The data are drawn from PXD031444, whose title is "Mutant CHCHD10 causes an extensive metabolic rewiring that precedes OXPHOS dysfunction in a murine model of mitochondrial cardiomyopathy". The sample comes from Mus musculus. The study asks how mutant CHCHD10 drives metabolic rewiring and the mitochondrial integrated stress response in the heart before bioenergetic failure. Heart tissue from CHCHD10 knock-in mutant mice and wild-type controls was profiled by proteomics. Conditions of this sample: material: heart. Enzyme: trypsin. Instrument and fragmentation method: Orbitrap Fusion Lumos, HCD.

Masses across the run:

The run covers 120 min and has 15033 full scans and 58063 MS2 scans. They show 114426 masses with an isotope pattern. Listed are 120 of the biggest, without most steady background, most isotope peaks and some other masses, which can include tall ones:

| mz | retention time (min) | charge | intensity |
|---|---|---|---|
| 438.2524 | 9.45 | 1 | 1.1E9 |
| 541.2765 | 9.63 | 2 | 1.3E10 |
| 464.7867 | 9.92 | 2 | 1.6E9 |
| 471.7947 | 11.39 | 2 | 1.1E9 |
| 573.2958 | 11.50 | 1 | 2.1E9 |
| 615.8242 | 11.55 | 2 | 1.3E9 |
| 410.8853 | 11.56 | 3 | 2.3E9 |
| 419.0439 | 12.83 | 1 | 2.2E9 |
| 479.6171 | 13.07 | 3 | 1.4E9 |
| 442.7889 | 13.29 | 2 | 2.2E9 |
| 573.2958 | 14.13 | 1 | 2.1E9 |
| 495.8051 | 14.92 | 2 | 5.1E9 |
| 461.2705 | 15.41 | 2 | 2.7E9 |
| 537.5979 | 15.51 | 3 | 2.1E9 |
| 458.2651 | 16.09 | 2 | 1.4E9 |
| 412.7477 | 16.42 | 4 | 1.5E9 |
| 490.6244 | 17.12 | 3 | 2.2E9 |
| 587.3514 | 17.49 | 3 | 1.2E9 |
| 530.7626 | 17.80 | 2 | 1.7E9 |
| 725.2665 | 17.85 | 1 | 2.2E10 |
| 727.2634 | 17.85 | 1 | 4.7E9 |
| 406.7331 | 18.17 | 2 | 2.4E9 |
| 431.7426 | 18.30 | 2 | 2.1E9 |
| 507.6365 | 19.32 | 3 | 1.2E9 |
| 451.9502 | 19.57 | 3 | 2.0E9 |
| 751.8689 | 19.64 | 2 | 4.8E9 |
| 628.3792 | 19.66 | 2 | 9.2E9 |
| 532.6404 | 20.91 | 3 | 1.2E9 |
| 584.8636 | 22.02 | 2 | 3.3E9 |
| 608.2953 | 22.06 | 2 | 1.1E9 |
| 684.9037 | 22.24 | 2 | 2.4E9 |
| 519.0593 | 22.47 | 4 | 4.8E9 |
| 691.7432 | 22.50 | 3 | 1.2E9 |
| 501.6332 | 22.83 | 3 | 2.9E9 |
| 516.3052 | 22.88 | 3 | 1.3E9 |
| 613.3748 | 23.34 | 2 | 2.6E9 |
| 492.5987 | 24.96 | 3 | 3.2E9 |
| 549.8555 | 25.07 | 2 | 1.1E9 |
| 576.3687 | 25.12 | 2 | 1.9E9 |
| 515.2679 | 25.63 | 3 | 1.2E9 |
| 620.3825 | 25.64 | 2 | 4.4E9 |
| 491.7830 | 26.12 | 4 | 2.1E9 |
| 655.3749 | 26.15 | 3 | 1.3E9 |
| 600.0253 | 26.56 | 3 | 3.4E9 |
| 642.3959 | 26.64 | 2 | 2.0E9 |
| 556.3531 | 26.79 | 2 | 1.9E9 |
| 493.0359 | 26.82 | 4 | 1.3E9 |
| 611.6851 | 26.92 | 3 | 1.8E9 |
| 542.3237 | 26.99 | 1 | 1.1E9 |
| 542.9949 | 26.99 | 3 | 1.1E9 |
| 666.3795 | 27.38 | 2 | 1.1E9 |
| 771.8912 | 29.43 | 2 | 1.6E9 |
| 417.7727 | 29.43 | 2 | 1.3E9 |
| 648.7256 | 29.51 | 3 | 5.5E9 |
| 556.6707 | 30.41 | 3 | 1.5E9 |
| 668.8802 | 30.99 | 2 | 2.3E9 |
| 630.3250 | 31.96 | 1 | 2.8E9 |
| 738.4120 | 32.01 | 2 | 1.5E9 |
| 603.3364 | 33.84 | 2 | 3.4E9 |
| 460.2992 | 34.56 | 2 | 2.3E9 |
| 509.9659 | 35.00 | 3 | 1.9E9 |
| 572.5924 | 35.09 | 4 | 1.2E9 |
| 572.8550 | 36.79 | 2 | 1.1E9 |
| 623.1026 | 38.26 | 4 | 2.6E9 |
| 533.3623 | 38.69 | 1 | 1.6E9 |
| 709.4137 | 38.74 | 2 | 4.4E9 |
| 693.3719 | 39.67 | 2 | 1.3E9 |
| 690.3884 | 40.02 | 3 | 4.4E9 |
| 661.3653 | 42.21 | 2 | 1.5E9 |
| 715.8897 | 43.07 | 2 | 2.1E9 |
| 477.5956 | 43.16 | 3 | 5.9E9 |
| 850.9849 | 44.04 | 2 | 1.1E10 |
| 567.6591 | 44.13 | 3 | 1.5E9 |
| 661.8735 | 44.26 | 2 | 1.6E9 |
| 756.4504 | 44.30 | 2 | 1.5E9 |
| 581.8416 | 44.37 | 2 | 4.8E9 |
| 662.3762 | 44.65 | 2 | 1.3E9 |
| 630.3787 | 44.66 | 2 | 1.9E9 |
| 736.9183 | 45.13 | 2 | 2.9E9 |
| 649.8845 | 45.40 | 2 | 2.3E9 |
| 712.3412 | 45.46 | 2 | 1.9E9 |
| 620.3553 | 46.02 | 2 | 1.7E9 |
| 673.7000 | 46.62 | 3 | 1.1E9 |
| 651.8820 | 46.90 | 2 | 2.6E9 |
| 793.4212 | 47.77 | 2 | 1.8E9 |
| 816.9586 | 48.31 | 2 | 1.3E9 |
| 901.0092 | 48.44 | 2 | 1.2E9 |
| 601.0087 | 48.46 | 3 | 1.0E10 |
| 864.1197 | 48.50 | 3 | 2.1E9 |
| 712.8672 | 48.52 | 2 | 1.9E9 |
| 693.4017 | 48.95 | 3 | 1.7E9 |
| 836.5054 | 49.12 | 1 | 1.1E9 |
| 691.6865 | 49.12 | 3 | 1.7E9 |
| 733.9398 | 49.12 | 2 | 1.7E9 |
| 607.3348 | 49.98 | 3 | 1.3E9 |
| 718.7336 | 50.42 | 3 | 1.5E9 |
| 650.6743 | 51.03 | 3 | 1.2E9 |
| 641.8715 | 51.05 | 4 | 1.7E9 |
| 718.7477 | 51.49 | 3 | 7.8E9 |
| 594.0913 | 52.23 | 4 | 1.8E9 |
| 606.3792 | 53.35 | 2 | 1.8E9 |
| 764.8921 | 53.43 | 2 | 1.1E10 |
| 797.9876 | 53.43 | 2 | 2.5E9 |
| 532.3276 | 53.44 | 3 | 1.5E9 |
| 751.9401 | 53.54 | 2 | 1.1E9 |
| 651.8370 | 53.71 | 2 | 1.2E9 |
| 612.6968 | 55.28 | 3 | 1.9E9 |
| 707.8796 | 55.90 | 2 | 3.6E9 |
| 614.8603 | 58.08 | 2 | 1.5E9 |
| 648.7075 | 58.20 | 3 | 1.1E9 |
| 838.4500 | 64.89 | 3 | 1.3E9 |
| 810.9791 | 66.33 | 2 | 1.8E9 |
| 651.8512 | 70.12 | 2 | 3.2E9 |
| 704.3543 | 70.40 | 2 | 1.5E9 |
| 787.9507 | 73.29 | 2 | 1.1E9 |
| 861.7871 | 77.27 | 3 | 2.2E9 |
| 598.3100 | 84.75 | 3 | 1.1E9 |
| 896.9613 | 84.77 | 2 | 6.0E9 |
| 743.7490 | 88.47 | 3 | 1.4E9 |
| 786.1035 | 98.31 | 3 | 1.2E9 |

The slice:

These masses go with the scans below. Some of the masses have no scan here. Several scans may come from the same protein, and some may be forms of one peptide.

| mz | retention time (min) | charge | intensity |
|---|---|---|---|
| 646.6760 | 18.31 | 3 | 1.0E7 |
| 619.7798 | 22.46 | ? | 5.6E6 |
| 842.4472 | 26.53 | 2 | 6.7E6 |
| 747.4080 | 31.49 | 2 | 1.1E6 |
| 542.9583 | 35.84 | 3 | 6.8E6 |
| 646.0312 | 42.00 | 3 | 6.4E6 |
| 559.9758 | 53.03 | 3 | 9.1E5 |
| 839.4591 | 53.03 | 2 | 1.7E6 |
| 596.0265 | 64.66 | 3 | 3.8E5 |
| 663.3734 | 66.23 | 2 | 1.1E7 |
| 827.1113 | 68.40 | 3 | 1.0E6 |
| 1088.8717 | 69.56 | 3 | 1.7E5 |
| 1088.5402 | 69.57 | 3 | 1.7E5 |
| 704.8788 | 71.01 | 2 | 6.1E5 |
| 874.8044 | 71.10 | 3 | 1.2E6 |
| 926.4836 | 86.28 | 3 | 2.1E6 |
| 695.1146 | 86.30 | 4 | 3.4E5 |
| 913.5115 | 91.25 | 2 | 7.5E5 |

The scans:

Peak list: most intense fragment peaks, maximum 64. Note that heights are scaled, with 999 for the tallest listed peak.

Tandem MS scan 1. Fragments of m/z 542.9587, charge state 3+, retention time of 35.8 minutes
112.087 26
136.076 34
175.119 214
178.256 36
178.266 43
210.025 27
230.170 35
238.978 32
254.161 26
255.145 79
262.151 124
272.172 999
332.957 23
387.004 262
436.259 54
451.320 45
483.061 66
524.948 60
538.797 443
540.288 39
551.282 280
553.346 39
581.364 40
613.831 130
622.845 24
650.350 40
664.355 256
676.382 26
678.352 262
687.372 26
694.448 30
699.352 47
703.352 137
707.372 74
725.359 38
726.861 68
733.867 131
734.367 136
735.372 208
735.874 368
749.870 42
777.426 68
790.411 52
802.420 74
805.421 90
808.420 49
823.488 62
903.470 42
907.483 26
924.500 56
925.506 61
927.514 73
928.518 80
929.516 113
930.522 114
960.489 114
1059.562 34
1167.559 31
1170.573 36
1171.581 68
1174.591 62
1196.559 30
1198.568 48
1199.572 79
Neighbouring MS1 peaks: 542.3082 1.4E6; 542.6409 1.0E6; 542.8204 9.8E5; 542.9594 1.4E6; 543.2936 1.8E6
Peak labels: y1 +R (175.12); y2 +P (272.17); y9++ (538.80); b1 +(tmtpro)-M (436.26); b2 +D (551.28); b3 +V (650.35); b4 +G (707.37); b5 +T (808.42); b6 +V (907.48); b8++ +YR (613.83); b9++ +E (678.35); y2-H2O (254.16); y2-NH3 (255.15); y4-NH3 (540.29); y5-NH3 (703.35); y6-NH3 (802.42); y7-NH3 (903.47); y8-NH3 (960.49); y9-NH3 (1059.56); y10-NH3 (1174.59); b5-H2O (790.41); R-NH3 immonium (112.09); Y immonium (136.08)
ID: (tmtpro)-MDVGTVYREPR (secure, 99%)
From: Dysferlin (Dysf, Q9ESD7)

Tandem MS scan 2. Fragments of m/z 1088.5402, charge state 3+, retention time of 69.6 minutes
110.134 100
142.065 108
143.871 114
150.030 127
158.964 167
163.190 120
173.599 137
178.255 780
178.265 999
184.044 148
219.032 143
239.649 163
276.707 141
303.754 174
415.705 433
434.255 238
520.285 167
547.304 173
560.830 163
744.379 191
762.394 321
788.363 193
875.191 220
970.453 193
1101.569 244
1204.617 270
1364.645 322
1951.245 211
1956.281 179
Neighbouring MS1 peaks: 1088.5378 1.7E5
Peak labels: y4 (547.30); y6 +QS (762.39); y11 (1204.62); y12 +C(cam) (1364.65); b7 (1101.57); y6-H2O (744.38); y14-NH3++ (788.36)
ID: (tmtpro)-SYQM(ox)ASISSPSLVVEC(cam)GGQTVQSC(cam)VIR (uncertain, 60%)
From: Dysferlin (Dysf, Q9ESD7), if the peptide is right

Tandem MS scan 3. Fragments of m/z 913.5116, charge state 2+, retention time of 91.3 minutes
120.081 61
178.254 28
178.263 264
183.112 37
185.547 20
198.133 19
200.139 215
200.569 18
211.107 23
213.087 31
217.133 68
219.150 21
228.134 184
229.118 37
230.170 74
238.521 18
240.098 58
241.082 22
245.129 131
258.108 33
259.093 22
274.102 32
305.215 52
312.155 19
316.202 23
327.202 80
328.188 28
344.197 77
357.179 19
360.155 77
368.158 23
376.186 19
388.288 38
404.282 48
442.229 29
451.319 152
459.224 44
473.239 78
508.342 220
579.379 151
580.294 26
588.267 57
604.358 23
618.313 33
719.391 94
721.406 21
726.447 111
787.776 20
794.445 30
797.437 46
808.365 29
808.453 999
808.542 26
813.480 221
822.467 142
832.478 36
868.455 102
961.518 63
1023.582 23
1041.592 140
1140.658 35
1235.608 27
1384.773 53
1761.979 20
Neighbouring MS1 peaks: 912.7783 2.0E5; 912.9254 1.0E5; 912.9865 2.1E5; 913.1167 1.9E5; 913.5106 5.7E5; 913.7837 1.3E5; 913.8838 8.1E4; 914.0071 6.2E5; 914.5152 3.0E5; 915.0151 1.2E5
Peak labels: y1 +K(tmtpro) (451.32); y2 +G (508.34); y3 +A (579.38); y4 +F (726.45); y5 +S (813.48); y7 +EV (1041.59); y8 +V (1140.66); y10 +PF (1384.77); b2 +NL (228.13); b3 +V (327.20); b4 +D (442.23); y7-H2O (1023.58); b2-NH3 (211.11); a2 (200.14); int(VDP) (312.16); int(LVD) (328.19); int(PFV) (344.20); int(DPF) (360.16); int(FVE) (376.19); int(VDPF) (459.22); int(PFVE) (473.24); F immonium (120.08); whole tag (305.22)
ID: NLVDPFVEVSFAGK(tmtpro) (probable, 90%)
From: Dysferlin (Dysf, Q9ESD7) (or a close relative)

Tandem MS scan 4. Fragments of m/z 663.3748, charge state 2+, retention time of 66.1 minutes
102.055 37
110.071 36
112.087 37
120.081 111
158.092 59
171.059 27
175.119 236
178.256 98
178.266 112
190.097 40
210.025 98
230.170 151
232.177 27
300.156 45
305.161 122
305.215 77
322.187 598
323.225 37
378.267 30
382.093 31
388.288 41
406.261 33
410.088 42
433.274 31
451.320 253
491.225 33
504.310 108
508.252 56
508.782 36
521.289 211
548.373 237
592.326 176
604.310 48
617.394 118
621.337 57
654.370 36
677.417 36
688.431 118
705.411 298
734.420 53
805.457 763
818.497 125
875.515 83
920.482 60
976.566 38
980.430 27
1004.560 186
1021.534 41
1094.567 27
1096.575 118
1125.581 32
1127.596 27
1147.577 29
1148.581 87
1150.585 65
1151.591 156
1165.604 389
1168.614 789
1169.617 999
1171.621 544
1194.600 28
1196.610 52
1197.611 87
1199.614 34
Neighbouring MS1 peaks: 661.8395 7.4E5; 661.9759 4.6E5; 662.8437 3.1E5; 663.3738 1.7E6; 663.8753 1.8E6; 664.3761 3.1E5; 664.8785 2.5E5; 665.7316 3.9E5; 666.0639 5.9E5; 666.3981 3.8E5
Peak labels: y1 +R (175.12); y2 +F (322.19); y4 +GE (508.25); y5 +L (621.34); y6 +L (734.42); y7 +A (805.46); y8 +D (920.48); b1 +(tmtpro)-T (406.26); b2 +D (521.29); b3 +A (592.33); b4 +L (705.41); b5 +L (818.50); b6 +G (875.52); b7 +E (1004.56); y1-NH3 (158.09); y2-NH3 (305.16); y4-NH3 (491.23); y5-NH3 (604.31); a1 (378.27); a4 (677.42); a7 (976.57); parent-H2O++ (654.37); int(DAL) (300.16); E immonium (102.06); R-NH3 immonium (112.09); F immonium (120.08); whole tag (305.22)
ID: (tmtpro)-TDALLGEFR (secure, 99%)
From: Dysferlin (Dysf, Q9ESD7)

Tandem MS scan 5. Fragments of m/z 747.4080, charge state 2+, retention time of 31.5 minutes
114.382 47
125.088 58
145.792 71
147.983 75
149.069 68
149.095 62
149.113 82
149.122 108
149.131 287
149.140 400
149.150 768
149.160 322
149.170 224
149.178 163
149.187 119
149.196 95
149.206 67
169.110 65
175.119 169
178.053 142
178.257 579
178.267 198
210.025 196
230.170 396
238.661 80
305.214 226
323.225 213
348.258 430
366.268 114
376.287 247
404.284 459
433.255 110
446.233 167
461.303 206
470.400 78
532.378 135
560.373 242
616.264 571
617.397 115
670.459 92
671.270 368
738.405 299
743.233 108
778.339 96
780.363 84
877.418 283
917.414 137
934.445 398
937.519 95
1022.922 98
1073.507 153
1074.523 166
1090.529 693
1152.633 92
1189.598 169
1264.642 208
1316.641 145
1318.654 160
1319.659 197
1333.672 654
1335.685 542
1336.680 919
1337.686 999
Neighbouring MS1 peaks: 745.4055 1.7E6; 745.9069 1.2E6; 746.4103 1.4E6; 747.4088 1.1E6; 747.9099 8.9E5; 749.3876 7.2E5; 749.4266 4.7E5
Peak labels: y1 +R (175.12); y7 (780.36); y8 +P (877.42); y9 +G (934.45); y11 +GV (1090.53); b1 +(tmtpro)-V (404.28); b2 +G (461.30); b3 +V (560.37); b4 +G (617.40); y9-NH3 (917.41); y11-NH3 (1073.51); a1 (376.29); a3 (532.38); parent-H2O++ (738.41); whole tag (305.21)
ID: (tmtpro)-VGVGPGSVC(cam)TTR (secure, 99%)
From: GMP reductase 1 (Gmpr, Q9DCZ1)

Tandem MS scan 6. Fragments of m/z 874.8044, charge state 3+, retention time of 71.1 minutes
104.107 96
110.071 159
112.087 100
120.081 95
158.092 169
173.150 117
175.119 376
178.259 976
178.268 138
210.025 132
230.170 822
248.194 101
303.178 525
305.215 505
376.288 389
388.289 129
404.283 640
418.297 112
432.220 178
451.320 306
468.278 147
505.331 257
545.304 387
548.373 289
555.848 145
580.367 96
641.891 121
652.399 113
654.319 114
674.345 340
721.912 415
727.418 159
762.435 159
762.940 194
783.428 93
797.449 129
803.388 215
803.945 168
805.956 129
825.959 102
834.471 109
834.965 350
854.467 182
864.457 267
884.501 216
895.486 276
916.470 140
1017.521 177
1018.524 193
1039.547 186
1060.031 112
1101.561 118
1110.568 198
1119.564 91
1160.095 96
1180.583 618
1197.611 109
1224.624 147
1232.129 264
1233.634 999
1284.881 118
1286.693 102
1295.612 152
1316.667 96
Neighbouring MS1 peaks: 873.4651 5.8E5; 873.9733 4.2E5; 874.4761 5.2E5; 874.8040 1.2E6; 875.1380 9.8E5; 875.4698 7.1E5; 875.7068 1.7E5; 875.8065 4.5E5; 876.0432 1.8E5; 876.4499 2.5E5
Peak labels: y1 +R (175.12); y3 +AG (303.18); y4 +E (432.22); y5 +I (545.30); y6 +E (674.35); y7 +E (803.39); y8 +I (916.47); y9 +T (1017.52); y10 +Y (1180.58); y11 +D (1295.61); y12++ +K(tmtpro) (864.46); b1 +(tmtpro)-V (404.28); b2 +T (505.33); b3 +F (652.40); b5 +QD (895.49); b7++ +K(tmtpro)D (721.91); b12++ (1039.55); y1-NH3 (158.09); a1 (376.29); R-NH3 immonium (112.09); F immonium (120.08); whole tag (305.22); y9 isotope (1018.52)
ID: (tmtpro)-VTFQDK(tmtpro)DYTIEEIEAGR (secure, 99%)
From: Dysferlin (Dysf, Q9ESD7)

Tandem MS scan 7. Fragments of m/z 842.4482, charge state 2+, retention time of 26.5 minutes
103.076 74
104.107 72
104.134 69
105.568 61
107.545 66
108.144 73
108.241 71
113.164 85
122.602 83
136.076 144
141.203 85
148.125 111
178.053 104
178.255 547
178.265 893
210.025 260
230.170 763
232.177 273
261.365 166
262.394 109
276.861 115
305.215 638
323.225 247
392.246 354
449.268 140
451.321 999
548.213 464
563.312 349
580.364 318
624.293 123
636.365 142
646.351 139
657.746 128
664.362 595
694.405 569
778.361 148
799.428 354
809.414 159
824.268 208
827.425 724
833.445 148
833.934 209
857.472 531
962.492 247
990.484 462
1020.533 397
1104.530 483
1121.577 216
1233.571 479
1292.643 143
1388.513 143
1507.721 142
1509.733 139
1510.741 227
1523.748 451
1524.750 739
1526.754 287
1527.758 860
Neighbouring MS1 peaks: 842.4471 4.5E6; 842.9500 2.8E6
Peak labels: y1 +K(tmtpro) (451.32); y2 +E (580.36); y3 +N (694.41); y4 +Y (857.47); y5 +Y (1020.53); y6 +T (1121.58); y8 +GN (1292.64); b1 +(tmtpro)-S (392.25); b2 +G (449.27); b3 +N (563.31); b4 +T (664.36); b5 +Y (827.43); b6 +Y (990.48); b7 +N (1104.53); b8 +E (1233.57); b4-H2O (646.35); b5-H2O (809.41); a4 (636.37); a5 (799.43); a6 (962.49); parent-H2O++ (833.45); parent-NH3++ (833.93); Y immonium (136.08); whole tag (305.22)
ID: (tmtpro)-SGNTYYNEK(tmtpro) (secure, 99%)
From: MAb 31C6 heavy chain (HC, A0A0B6VMB2)

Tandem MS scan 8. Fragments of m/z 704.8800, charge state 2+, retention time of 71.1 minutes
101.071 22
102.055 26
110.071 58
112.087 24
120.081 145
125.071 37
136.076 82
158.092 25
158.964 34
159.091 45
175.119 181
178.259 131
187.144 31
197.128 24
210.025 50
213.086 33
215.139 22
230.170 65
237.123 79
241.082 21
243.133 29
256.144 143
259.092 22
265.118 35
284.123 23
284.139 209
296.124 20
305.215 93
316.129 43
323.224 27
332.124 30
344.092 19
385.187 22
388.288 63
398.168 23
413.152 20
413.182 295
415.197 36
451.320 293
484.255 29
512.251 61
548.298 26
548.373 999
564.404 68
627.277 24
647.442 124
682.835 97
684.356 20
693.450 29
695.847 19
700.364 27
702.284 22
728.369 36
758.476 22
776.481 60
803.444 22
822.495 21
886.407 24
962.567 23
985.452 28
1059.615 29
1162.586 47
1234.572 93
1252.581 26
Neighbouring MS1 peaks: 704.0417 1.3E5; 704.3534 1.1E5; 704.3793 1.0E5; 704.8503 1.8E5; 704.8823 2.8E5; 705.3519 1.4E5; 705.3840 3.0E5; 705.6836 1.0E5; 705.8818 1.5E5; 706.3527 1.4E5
Peak labels: y1 +K(tmtpro) (451.32); y2 +P (548.37); y3 +V (647.44); y4 +E (776.48); y5 +W (962.57); y6 +P (1059.62); y4-H2O (758.48); b3-H2O (332.12); int(PWE) (413.18); int(WEV) (415.20); int(PWEV) (512.25); E immonium (102.06); F immonium (120.08); W immonium (159.09); whole tag (305.22)
ID: DSFPWEVPK(tmtpro) (secure, 99%)
From: S-adenosylmethionine synthase isoform type-2 (Mat2a, Q3THS6)

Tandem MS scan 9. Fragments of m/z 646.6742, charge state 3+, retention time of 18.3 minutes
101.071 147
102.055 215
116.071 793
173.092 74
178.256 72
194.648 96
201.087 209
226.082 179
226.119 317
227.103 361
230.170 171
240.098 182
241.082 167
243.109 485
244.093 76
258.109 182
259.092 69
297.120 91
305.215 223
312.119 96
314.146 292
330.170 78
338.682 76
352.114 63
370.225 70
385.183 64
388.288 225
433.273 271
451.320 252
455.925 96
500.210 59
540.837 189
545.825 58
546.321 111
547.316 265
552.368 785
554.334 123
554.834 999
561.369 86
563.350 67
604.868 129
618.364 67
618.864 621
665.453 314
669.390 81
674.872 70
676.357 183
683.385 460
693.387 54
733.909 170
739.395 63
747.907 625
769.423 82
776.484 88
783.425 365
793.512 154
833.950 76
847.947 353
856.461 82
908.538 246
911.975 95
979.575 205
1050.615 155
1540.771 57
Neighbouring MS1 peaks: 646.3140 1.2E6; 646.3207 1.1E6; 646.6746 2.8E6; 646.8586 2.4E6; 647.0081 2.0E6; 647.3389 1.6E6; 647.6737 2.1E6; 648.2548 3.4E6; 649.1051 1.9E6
Peak labels: y1 +P (116.07); b1 +(tmtpro)-Q (433.27); b2 +N (547.32); b3 +E (676.36); b4++ +K(tmtpro) (554.83); b5++ +Q (618.86); b6++ +E (683.39); b7++ +E (747.91); b8++ +A (783.43); b9++ +E (847.95); b10++ +Q (911.98); y2-H2O (226.12); y2-NH3 (227.10); b4-H2O++ (545.83); b4-NH3++ (546.32); b6-NH3++ (674.87); b7-NH3++ (739.40); int(EA-CO) (173.09); int(EA) (201.09); int(NE-H2O) (226.08); int(QE-H2O) (240.10); int(EE-H2O) (241.08); int(NE) (244.09); int(QE) (258.11); int(EE) (259.09); int(K(tmtpro)Q) (561.37); Q immonium (101.07); E immonium (102.06); whole tag (305.22)
ID: (tmtpro)-QNEK(tmtpro)QEEAEQP (secure, 99%)
From: Protein preY, mitochondrial (Pyurf, Q9D1C3)

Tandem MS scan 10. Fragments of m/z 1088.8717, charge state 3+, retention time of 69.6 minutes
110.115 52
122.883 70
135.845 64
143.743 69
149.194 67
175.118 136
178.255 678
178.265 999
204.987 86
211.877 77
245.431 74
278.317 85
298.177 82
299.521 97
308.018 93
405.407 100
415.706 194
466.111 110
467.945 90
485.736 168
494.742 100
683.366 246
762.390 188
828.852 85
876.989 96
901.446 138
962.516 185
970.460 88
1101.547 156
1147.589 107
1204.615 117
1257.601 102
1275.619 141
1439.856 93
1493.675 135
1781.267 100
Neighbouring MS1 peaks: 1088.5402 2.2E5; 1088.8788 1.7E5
Peak labels: y1 +R (175.12); y6 (762.39); y8 +TV (962.52); y10 +GQ (1147.59); y11 +G (1204.62); y13 +EC(cam) (1493.68); b3 +(tmtpro)-SYQ (683.37); b5 +M(ox)A (901.45); b7 +SI (1101.55); b9 +SS (1275.62); b6-H2O (970.46); b9-H2O (1257.60); int(PSL) (298.18)
ID: (tmtpro)-SYQM(ox)ASISSPSLVVEC(cam)GGQTVQSC(cam)VIR picked at isotope +1 (probable, 90%)
From: Dysferlin (Dysf, Q9ESD7)

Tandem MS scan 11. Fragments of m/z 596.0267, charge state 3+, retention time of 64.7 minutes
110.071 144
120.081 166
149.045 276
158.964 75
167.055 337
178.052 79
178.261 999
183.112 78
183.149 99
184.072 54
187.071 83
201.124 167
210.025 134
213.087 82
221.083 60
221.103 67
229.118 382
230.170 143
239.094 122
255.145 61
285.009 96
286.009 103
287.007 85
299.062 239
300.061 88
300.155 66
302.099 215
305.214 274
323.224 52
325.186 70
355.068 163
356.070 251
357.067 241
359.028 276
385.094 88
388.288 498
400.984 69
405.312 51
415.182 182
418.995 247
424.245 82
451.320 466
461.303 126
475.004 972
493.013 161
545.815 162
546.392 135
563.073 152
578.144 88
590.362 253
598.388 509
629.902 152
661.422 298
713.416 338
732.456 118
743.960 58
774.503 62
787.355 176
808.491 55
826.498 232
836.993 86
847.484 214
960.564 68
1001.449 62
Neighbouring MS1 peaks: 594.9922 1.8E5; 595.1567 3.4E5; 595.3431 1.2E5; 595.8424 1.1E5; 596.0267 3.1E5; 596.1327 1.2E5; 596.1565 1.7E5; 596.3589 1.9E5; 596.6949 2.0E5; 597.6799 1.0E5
Peak labels: y1 +K(tmtpro) (451.32); y2 +F (598.39); y3 +D (713.42); y4 +L (826.50); y5++ +K(tmtpro) (629.90); y7++ +DL (743.96); y9++ +DA (836.99); b2 +ID (229.12); b3 +A (300.16); b4 +D (415.18); b6 +LK(tmtpro) (960.56); y4-H2O (808.49); a2 (201.12); int(DAD) (302.10); int(DLK(tmtpro)) (661.42); int(ADLK(tmtpro)) (732.46); int(DLK(tmtpro)L) (774.50); F immonium (120.08); whole tag (305.21)
ID: IDADLK(tmtpro)LDFK(tmtpro) (secure, 99%)
From: GMP reductase 1 (Gmpr, Q9DCZ1)

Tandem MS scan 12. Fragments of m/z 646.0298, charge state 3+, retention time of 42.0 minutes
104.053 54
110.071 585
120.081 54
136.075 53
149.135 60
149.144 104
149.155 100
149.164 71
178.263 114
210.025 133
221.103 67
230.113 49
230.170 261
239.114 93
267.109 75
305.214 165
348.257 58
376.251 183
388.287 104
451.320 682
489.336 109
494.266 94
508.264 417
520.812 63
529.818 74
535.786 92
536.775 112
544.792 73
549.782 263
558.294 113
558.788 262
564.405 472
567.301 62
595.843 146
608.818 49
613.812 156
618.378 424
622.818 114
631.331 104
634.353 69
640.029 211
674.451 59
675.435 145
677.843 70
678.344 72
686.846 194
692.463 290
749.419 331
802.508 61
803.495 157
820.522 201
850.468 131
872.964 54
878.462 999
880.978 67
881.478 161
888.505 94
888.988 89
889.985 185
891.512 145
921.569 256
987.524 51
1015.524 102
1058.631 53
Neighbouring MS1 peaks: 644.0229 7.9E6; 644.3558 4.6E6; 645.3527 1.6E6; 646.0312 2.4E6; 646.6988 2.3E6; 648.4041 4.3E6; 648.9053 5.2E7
Peak labels: y1 +K(tmtpro) (451.32); y2 +L (564.41); y3 +Q (692.46); y4 +Q (820.52); y5 +T (921.57); y6 +H (1058.63); y6++ (529.82); b1 +(tmtpro)-A (376.25); b2 +L (489.34); b3 +E (618.38); b4 +M (749.42); b5 +E (878.46); b6 +H (1015.52); b6++ (508.26); b7++ +T (558.79); b8++ +Q (622.82); b9++ +Q (686.85); y3-H2O (674.45); y3-NH3 (675.44); y4-H2O (802.51); y4-NH3 (803.50); y6-H2O++ (520.81); b7-H2O++ (549.78); b8-H2O++ (613.81); b9-H2O++ (677.84); a1 (348.26); a5 (850.47); a6 (987.52); parent-H2O+++ (640.03); int(HT-H2O) (221.10); int(TQ) (230.11); int(HT) (239.11); int(EH) (267.11); M immonium (104.05); H immonium (110.07); whole tag (305.21); b9-H2O++ isotope (678.34)
ID: (tmtpro)-ALEMEHTQQLK(tmtpro) (probable, 90%)
From: Dysbindin (Dtnbp1, Q91WZ8)

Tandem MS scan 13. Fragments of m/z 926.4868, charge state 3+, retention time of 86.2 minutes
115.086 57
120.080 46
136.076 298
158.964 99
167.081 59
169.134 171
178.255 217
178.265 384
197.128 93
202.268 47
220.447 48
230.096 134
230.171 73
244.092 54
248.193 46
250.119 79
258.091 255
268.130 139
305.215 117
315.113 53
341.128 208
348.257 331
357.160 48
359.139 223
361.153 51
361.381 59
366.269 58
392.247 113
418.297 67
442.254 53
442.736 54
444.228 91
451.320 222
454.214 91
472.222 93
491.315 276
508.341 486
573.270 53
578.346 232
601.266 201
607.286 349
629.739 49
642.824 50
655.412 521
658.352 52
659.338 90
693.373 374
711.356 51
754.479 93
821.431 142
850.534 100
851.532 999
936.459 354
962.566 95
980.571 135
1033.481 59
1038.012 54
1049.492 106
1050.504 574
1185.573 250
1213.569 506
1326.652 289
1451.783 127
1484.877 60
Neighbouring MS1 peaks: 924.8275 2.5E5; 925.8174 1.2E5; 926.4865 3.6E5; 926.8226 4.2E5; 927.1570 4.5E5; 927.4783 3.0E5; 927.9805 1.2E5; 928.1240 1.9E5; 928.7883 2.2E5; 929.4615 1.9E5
Peak labels: y1 +K(tmtpro) (451.32); y2 +G (508.34); y3 +F (655.41); y4 +V (754.48); y5 +P (851.53); y6 +E (980.57); y10 (1451.78); b1 +(tmtpro)-S (392.25); b2 +V (491.32); b3 +S (578.35); b4 +D (693.37); b5 +Q (821.43); b6 +D (936.46); b7 +N (1050.50); b8 +Y (1213.57); b9 +I (1326.65); y6-H2O (962.57); b7-NH3 (1033.48); a8 (1185.57); int(PV-CO) (169.13); int(PV) (197.13); int(PC(cam)-CO) (230.10); int(DQ) (244.09); int(PC(cam)) (258.09); int(PC(cam)T-H2O) (341.13); int(PC(cam)T) (359.14); int(IPC(cam)T) (472.22); int(PC(cam)TLE) (601.27); F immonium (120.08); Y immonium (136.08); whole tag (305.22)
ID: (tmtpro)-SVSDQDNYIPC(cam)TLEPVFGK(tmtpro) (secure, 99%)
From: Dysferlin (Dysf, Q9ESD7)

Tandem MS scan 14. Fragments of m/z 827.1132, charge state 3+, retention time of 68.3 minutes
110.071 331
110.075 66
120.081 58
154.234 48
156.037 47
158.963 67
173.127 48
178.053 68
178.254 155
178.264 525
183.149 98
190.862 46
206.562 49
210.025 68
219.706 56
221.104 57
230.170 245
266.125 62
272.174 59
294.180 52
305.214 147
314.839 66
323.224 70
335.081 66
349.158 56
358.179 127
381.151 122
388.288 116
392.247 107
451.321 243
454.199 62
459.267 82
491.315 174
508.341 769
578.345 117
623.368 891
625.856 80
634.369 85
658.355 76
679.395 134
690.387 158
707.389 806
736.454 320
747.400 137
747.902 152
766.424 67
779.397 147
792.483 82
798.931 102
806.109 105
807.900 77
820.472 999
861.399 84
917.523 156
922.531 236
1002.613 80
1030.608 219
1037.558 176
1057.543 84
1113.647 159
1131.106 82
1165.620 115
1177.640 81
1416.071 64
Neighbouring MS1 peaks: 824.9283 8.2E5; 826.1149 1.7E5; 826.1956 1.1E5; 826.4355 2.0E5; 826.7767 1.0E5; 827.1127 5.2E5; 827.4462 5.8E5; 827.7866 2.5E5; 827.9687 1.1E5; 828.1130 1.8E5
Peak labels: y1 +K(tmtpro) (451.32); y2 +G (508.34); y3 +N(deam) (623.37); y4 +L (736.45); y5 +W (922.53); y6 +D (1037.56); y7 +Q (1165.62); b1 +(tmtpro)-S (392.25); b2 +V (491.32); b3 +S (578.35); b4 +E (707.39); b5 +L (820.47); b6 +P (917.52); b7 +I (1030.61); b8 +M(ox) (1177.64); b11++ +HQD (779.40); b8-CH4SO (1113.65); a4 (679.40); a5 (792.48); a7 (1002.61); int(HQ) (266.13); int(PIM(ox)) (358.18); int(HQD) (381.15); H immonium (110.07); whole tag (305.21)
ID: (tmtpro)-SVSELPIM(ox)HQDWLN(deam)GK(tmtpro) (probable, 95%)
From: MAb 31C6 heavy chain (HC, A0A0B6VMB2)

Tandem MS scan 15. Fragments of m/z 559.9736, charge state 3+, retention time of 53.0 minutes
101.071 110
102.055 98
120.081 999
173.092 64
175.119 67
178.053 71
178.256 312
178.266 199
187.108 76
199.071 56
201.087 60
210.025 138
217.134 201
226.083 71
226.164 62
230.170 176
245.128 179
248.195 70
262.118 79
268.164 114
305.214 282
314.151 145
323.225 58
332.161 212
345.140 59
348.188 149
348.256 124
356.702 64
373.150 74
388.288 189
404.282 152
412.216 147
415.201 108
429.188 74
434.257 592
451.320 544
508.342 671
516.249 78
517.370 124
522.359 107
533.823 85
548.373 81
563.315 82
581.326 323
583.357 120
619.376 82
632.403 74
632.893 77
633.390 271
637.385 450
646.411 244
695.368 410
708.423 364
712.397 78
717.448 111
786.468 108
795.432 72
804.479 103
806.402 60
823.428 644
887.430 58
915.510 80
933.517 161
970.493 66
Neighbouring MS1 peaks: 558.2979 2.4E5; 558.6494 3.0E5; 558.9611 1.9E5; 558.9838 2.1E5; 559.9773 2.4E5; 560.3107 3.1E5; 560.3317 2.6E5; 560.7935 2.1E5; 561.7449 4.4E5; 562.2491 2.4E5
Peak labels: y1 +K(tmtpro) (451.32); y1++ (226.16); y2 +G (508.34); y3 +E (637.39); y4 +A (708.42); b1 +(tmtpro)-E (434.26); b2 +F (581.33); b3 +N (695.37); b4 +Q (823.43); b5 +F (970.49); y3-H2O (619.38); b2-H2O (563.32); b4-NH3 (806.40); a4 (795.43); int(AE-CO) (173.09); int(AE) (201.09); int(FN) (262.12); Q immonium (101.07); E immonium (102.06); F immonium (120.08); whole tag (305.21)
ID: (tmtpro)-EFNQFAEGK(tmtpro) (secure, 99%)
From: Dysferlin (Dysf, Q9ESD7)

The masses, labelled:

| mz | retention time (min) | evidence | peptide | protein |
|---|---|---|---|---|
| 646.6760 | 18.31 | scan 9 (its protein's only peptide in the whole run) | (tmtpro)-QNEK(tmtpro)QEEAEQP | Pyurf (rests on one peptide) |
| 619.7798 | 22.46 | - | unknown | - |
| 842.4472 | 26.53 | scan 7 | (tmtpro)-SGNTYYNEK(tmtpro) | MAb 31C6 heavy chain (A0A0B6VMB2) |
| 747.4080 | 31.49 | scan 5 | (tmtpro)-VGVGPGSVC(cam)TTR | Gmpr |
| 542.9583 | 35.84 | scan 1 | (tmtpro)-MDVGTVYREPR | Dysf |
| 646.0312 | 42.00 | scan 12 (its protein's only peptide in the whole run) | (tmtpro)-ALEMEHTQQLK(tmtpro) | Dtnbp1 (rests on one peptide) |
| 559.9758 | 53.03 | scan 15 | (tmtpro)-EFNQFAEGK(tmtpro) | Dysf |
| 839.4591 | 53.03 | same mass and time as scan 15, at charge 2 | (tmtpro)-EFNQFAEGK(tmtpro) | Dysf |
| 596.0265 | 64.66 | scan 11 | IDADLK(tmtpro)LDFK(tmtpro) | Gmpr |
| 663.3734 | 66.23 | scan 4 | (tmtpro)-TDALLGEFR | Dysf |
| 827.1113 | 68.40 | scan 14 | (tmtpro)-SVSELPIM(ox)HQDWLN(deam)GK(tmtpro) | MAb 31C6 heavy chain (A0A0B6VMB2) |
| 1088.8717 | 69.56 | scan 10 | (tmtpro)-SYQM(ox)ASISSPSLVVEC(cam)GGQTVQSC(cam)VIR picked at isotope +1 | Dysf |
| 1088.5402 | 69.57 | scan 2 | (tmtpro)-SYQM(ox)ASISSPSLVVEC(cam)GGQTVQSC(cam)VIR (uncertain) | Dysf, if the peptide is right |
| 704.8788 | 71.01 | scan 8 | DSFPWEVPK(tmtpro) | Mat2a |
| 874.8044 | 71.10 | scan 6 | (tmtpro)-VTFQDK(tmtpro)DYTIEEIEAGR | Dysf |
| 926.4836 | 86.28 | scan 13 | (tmtpro)-SVSDQDNYIPC(cam)TLEPVFGK(tmtpro) | Dysf |
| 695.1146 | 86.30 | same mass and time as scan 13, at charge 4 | (tmtpro)-SVSDQDNYIPC(cam)TLEPVFGK(tmtpro) | Dysf |
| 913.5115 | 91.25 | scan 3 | NLVDPFVEVSFAGK(tmtpro) | Dysf (or a close relative) |

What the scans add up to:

- Scans 1, 3, 4, 6, 10, 13 and 15: 7 peptides of Dysferlin (Dysf, Q9ESD7). These scans cover residues 296-315, 416-429, 876-884, 1356-1382, 1621-1639 and 1731-1747 of its 2090 residues. 1 of the peptides could also come from a close relative. Scan 2 may belong here too.
- Scans 5 and 11: 2 peptides of GMP reductase 1 (Gmpr, Q9DCZ1). These scans cover residues 4-13 and 178-189 of its 345 residues.
- Scans 7 and 14: 2 peptides of MAb 31C6 heavy chain (HC, A0A0B6VMB2). These scans cover residues 74-82 and 315-330 of its 460 residues.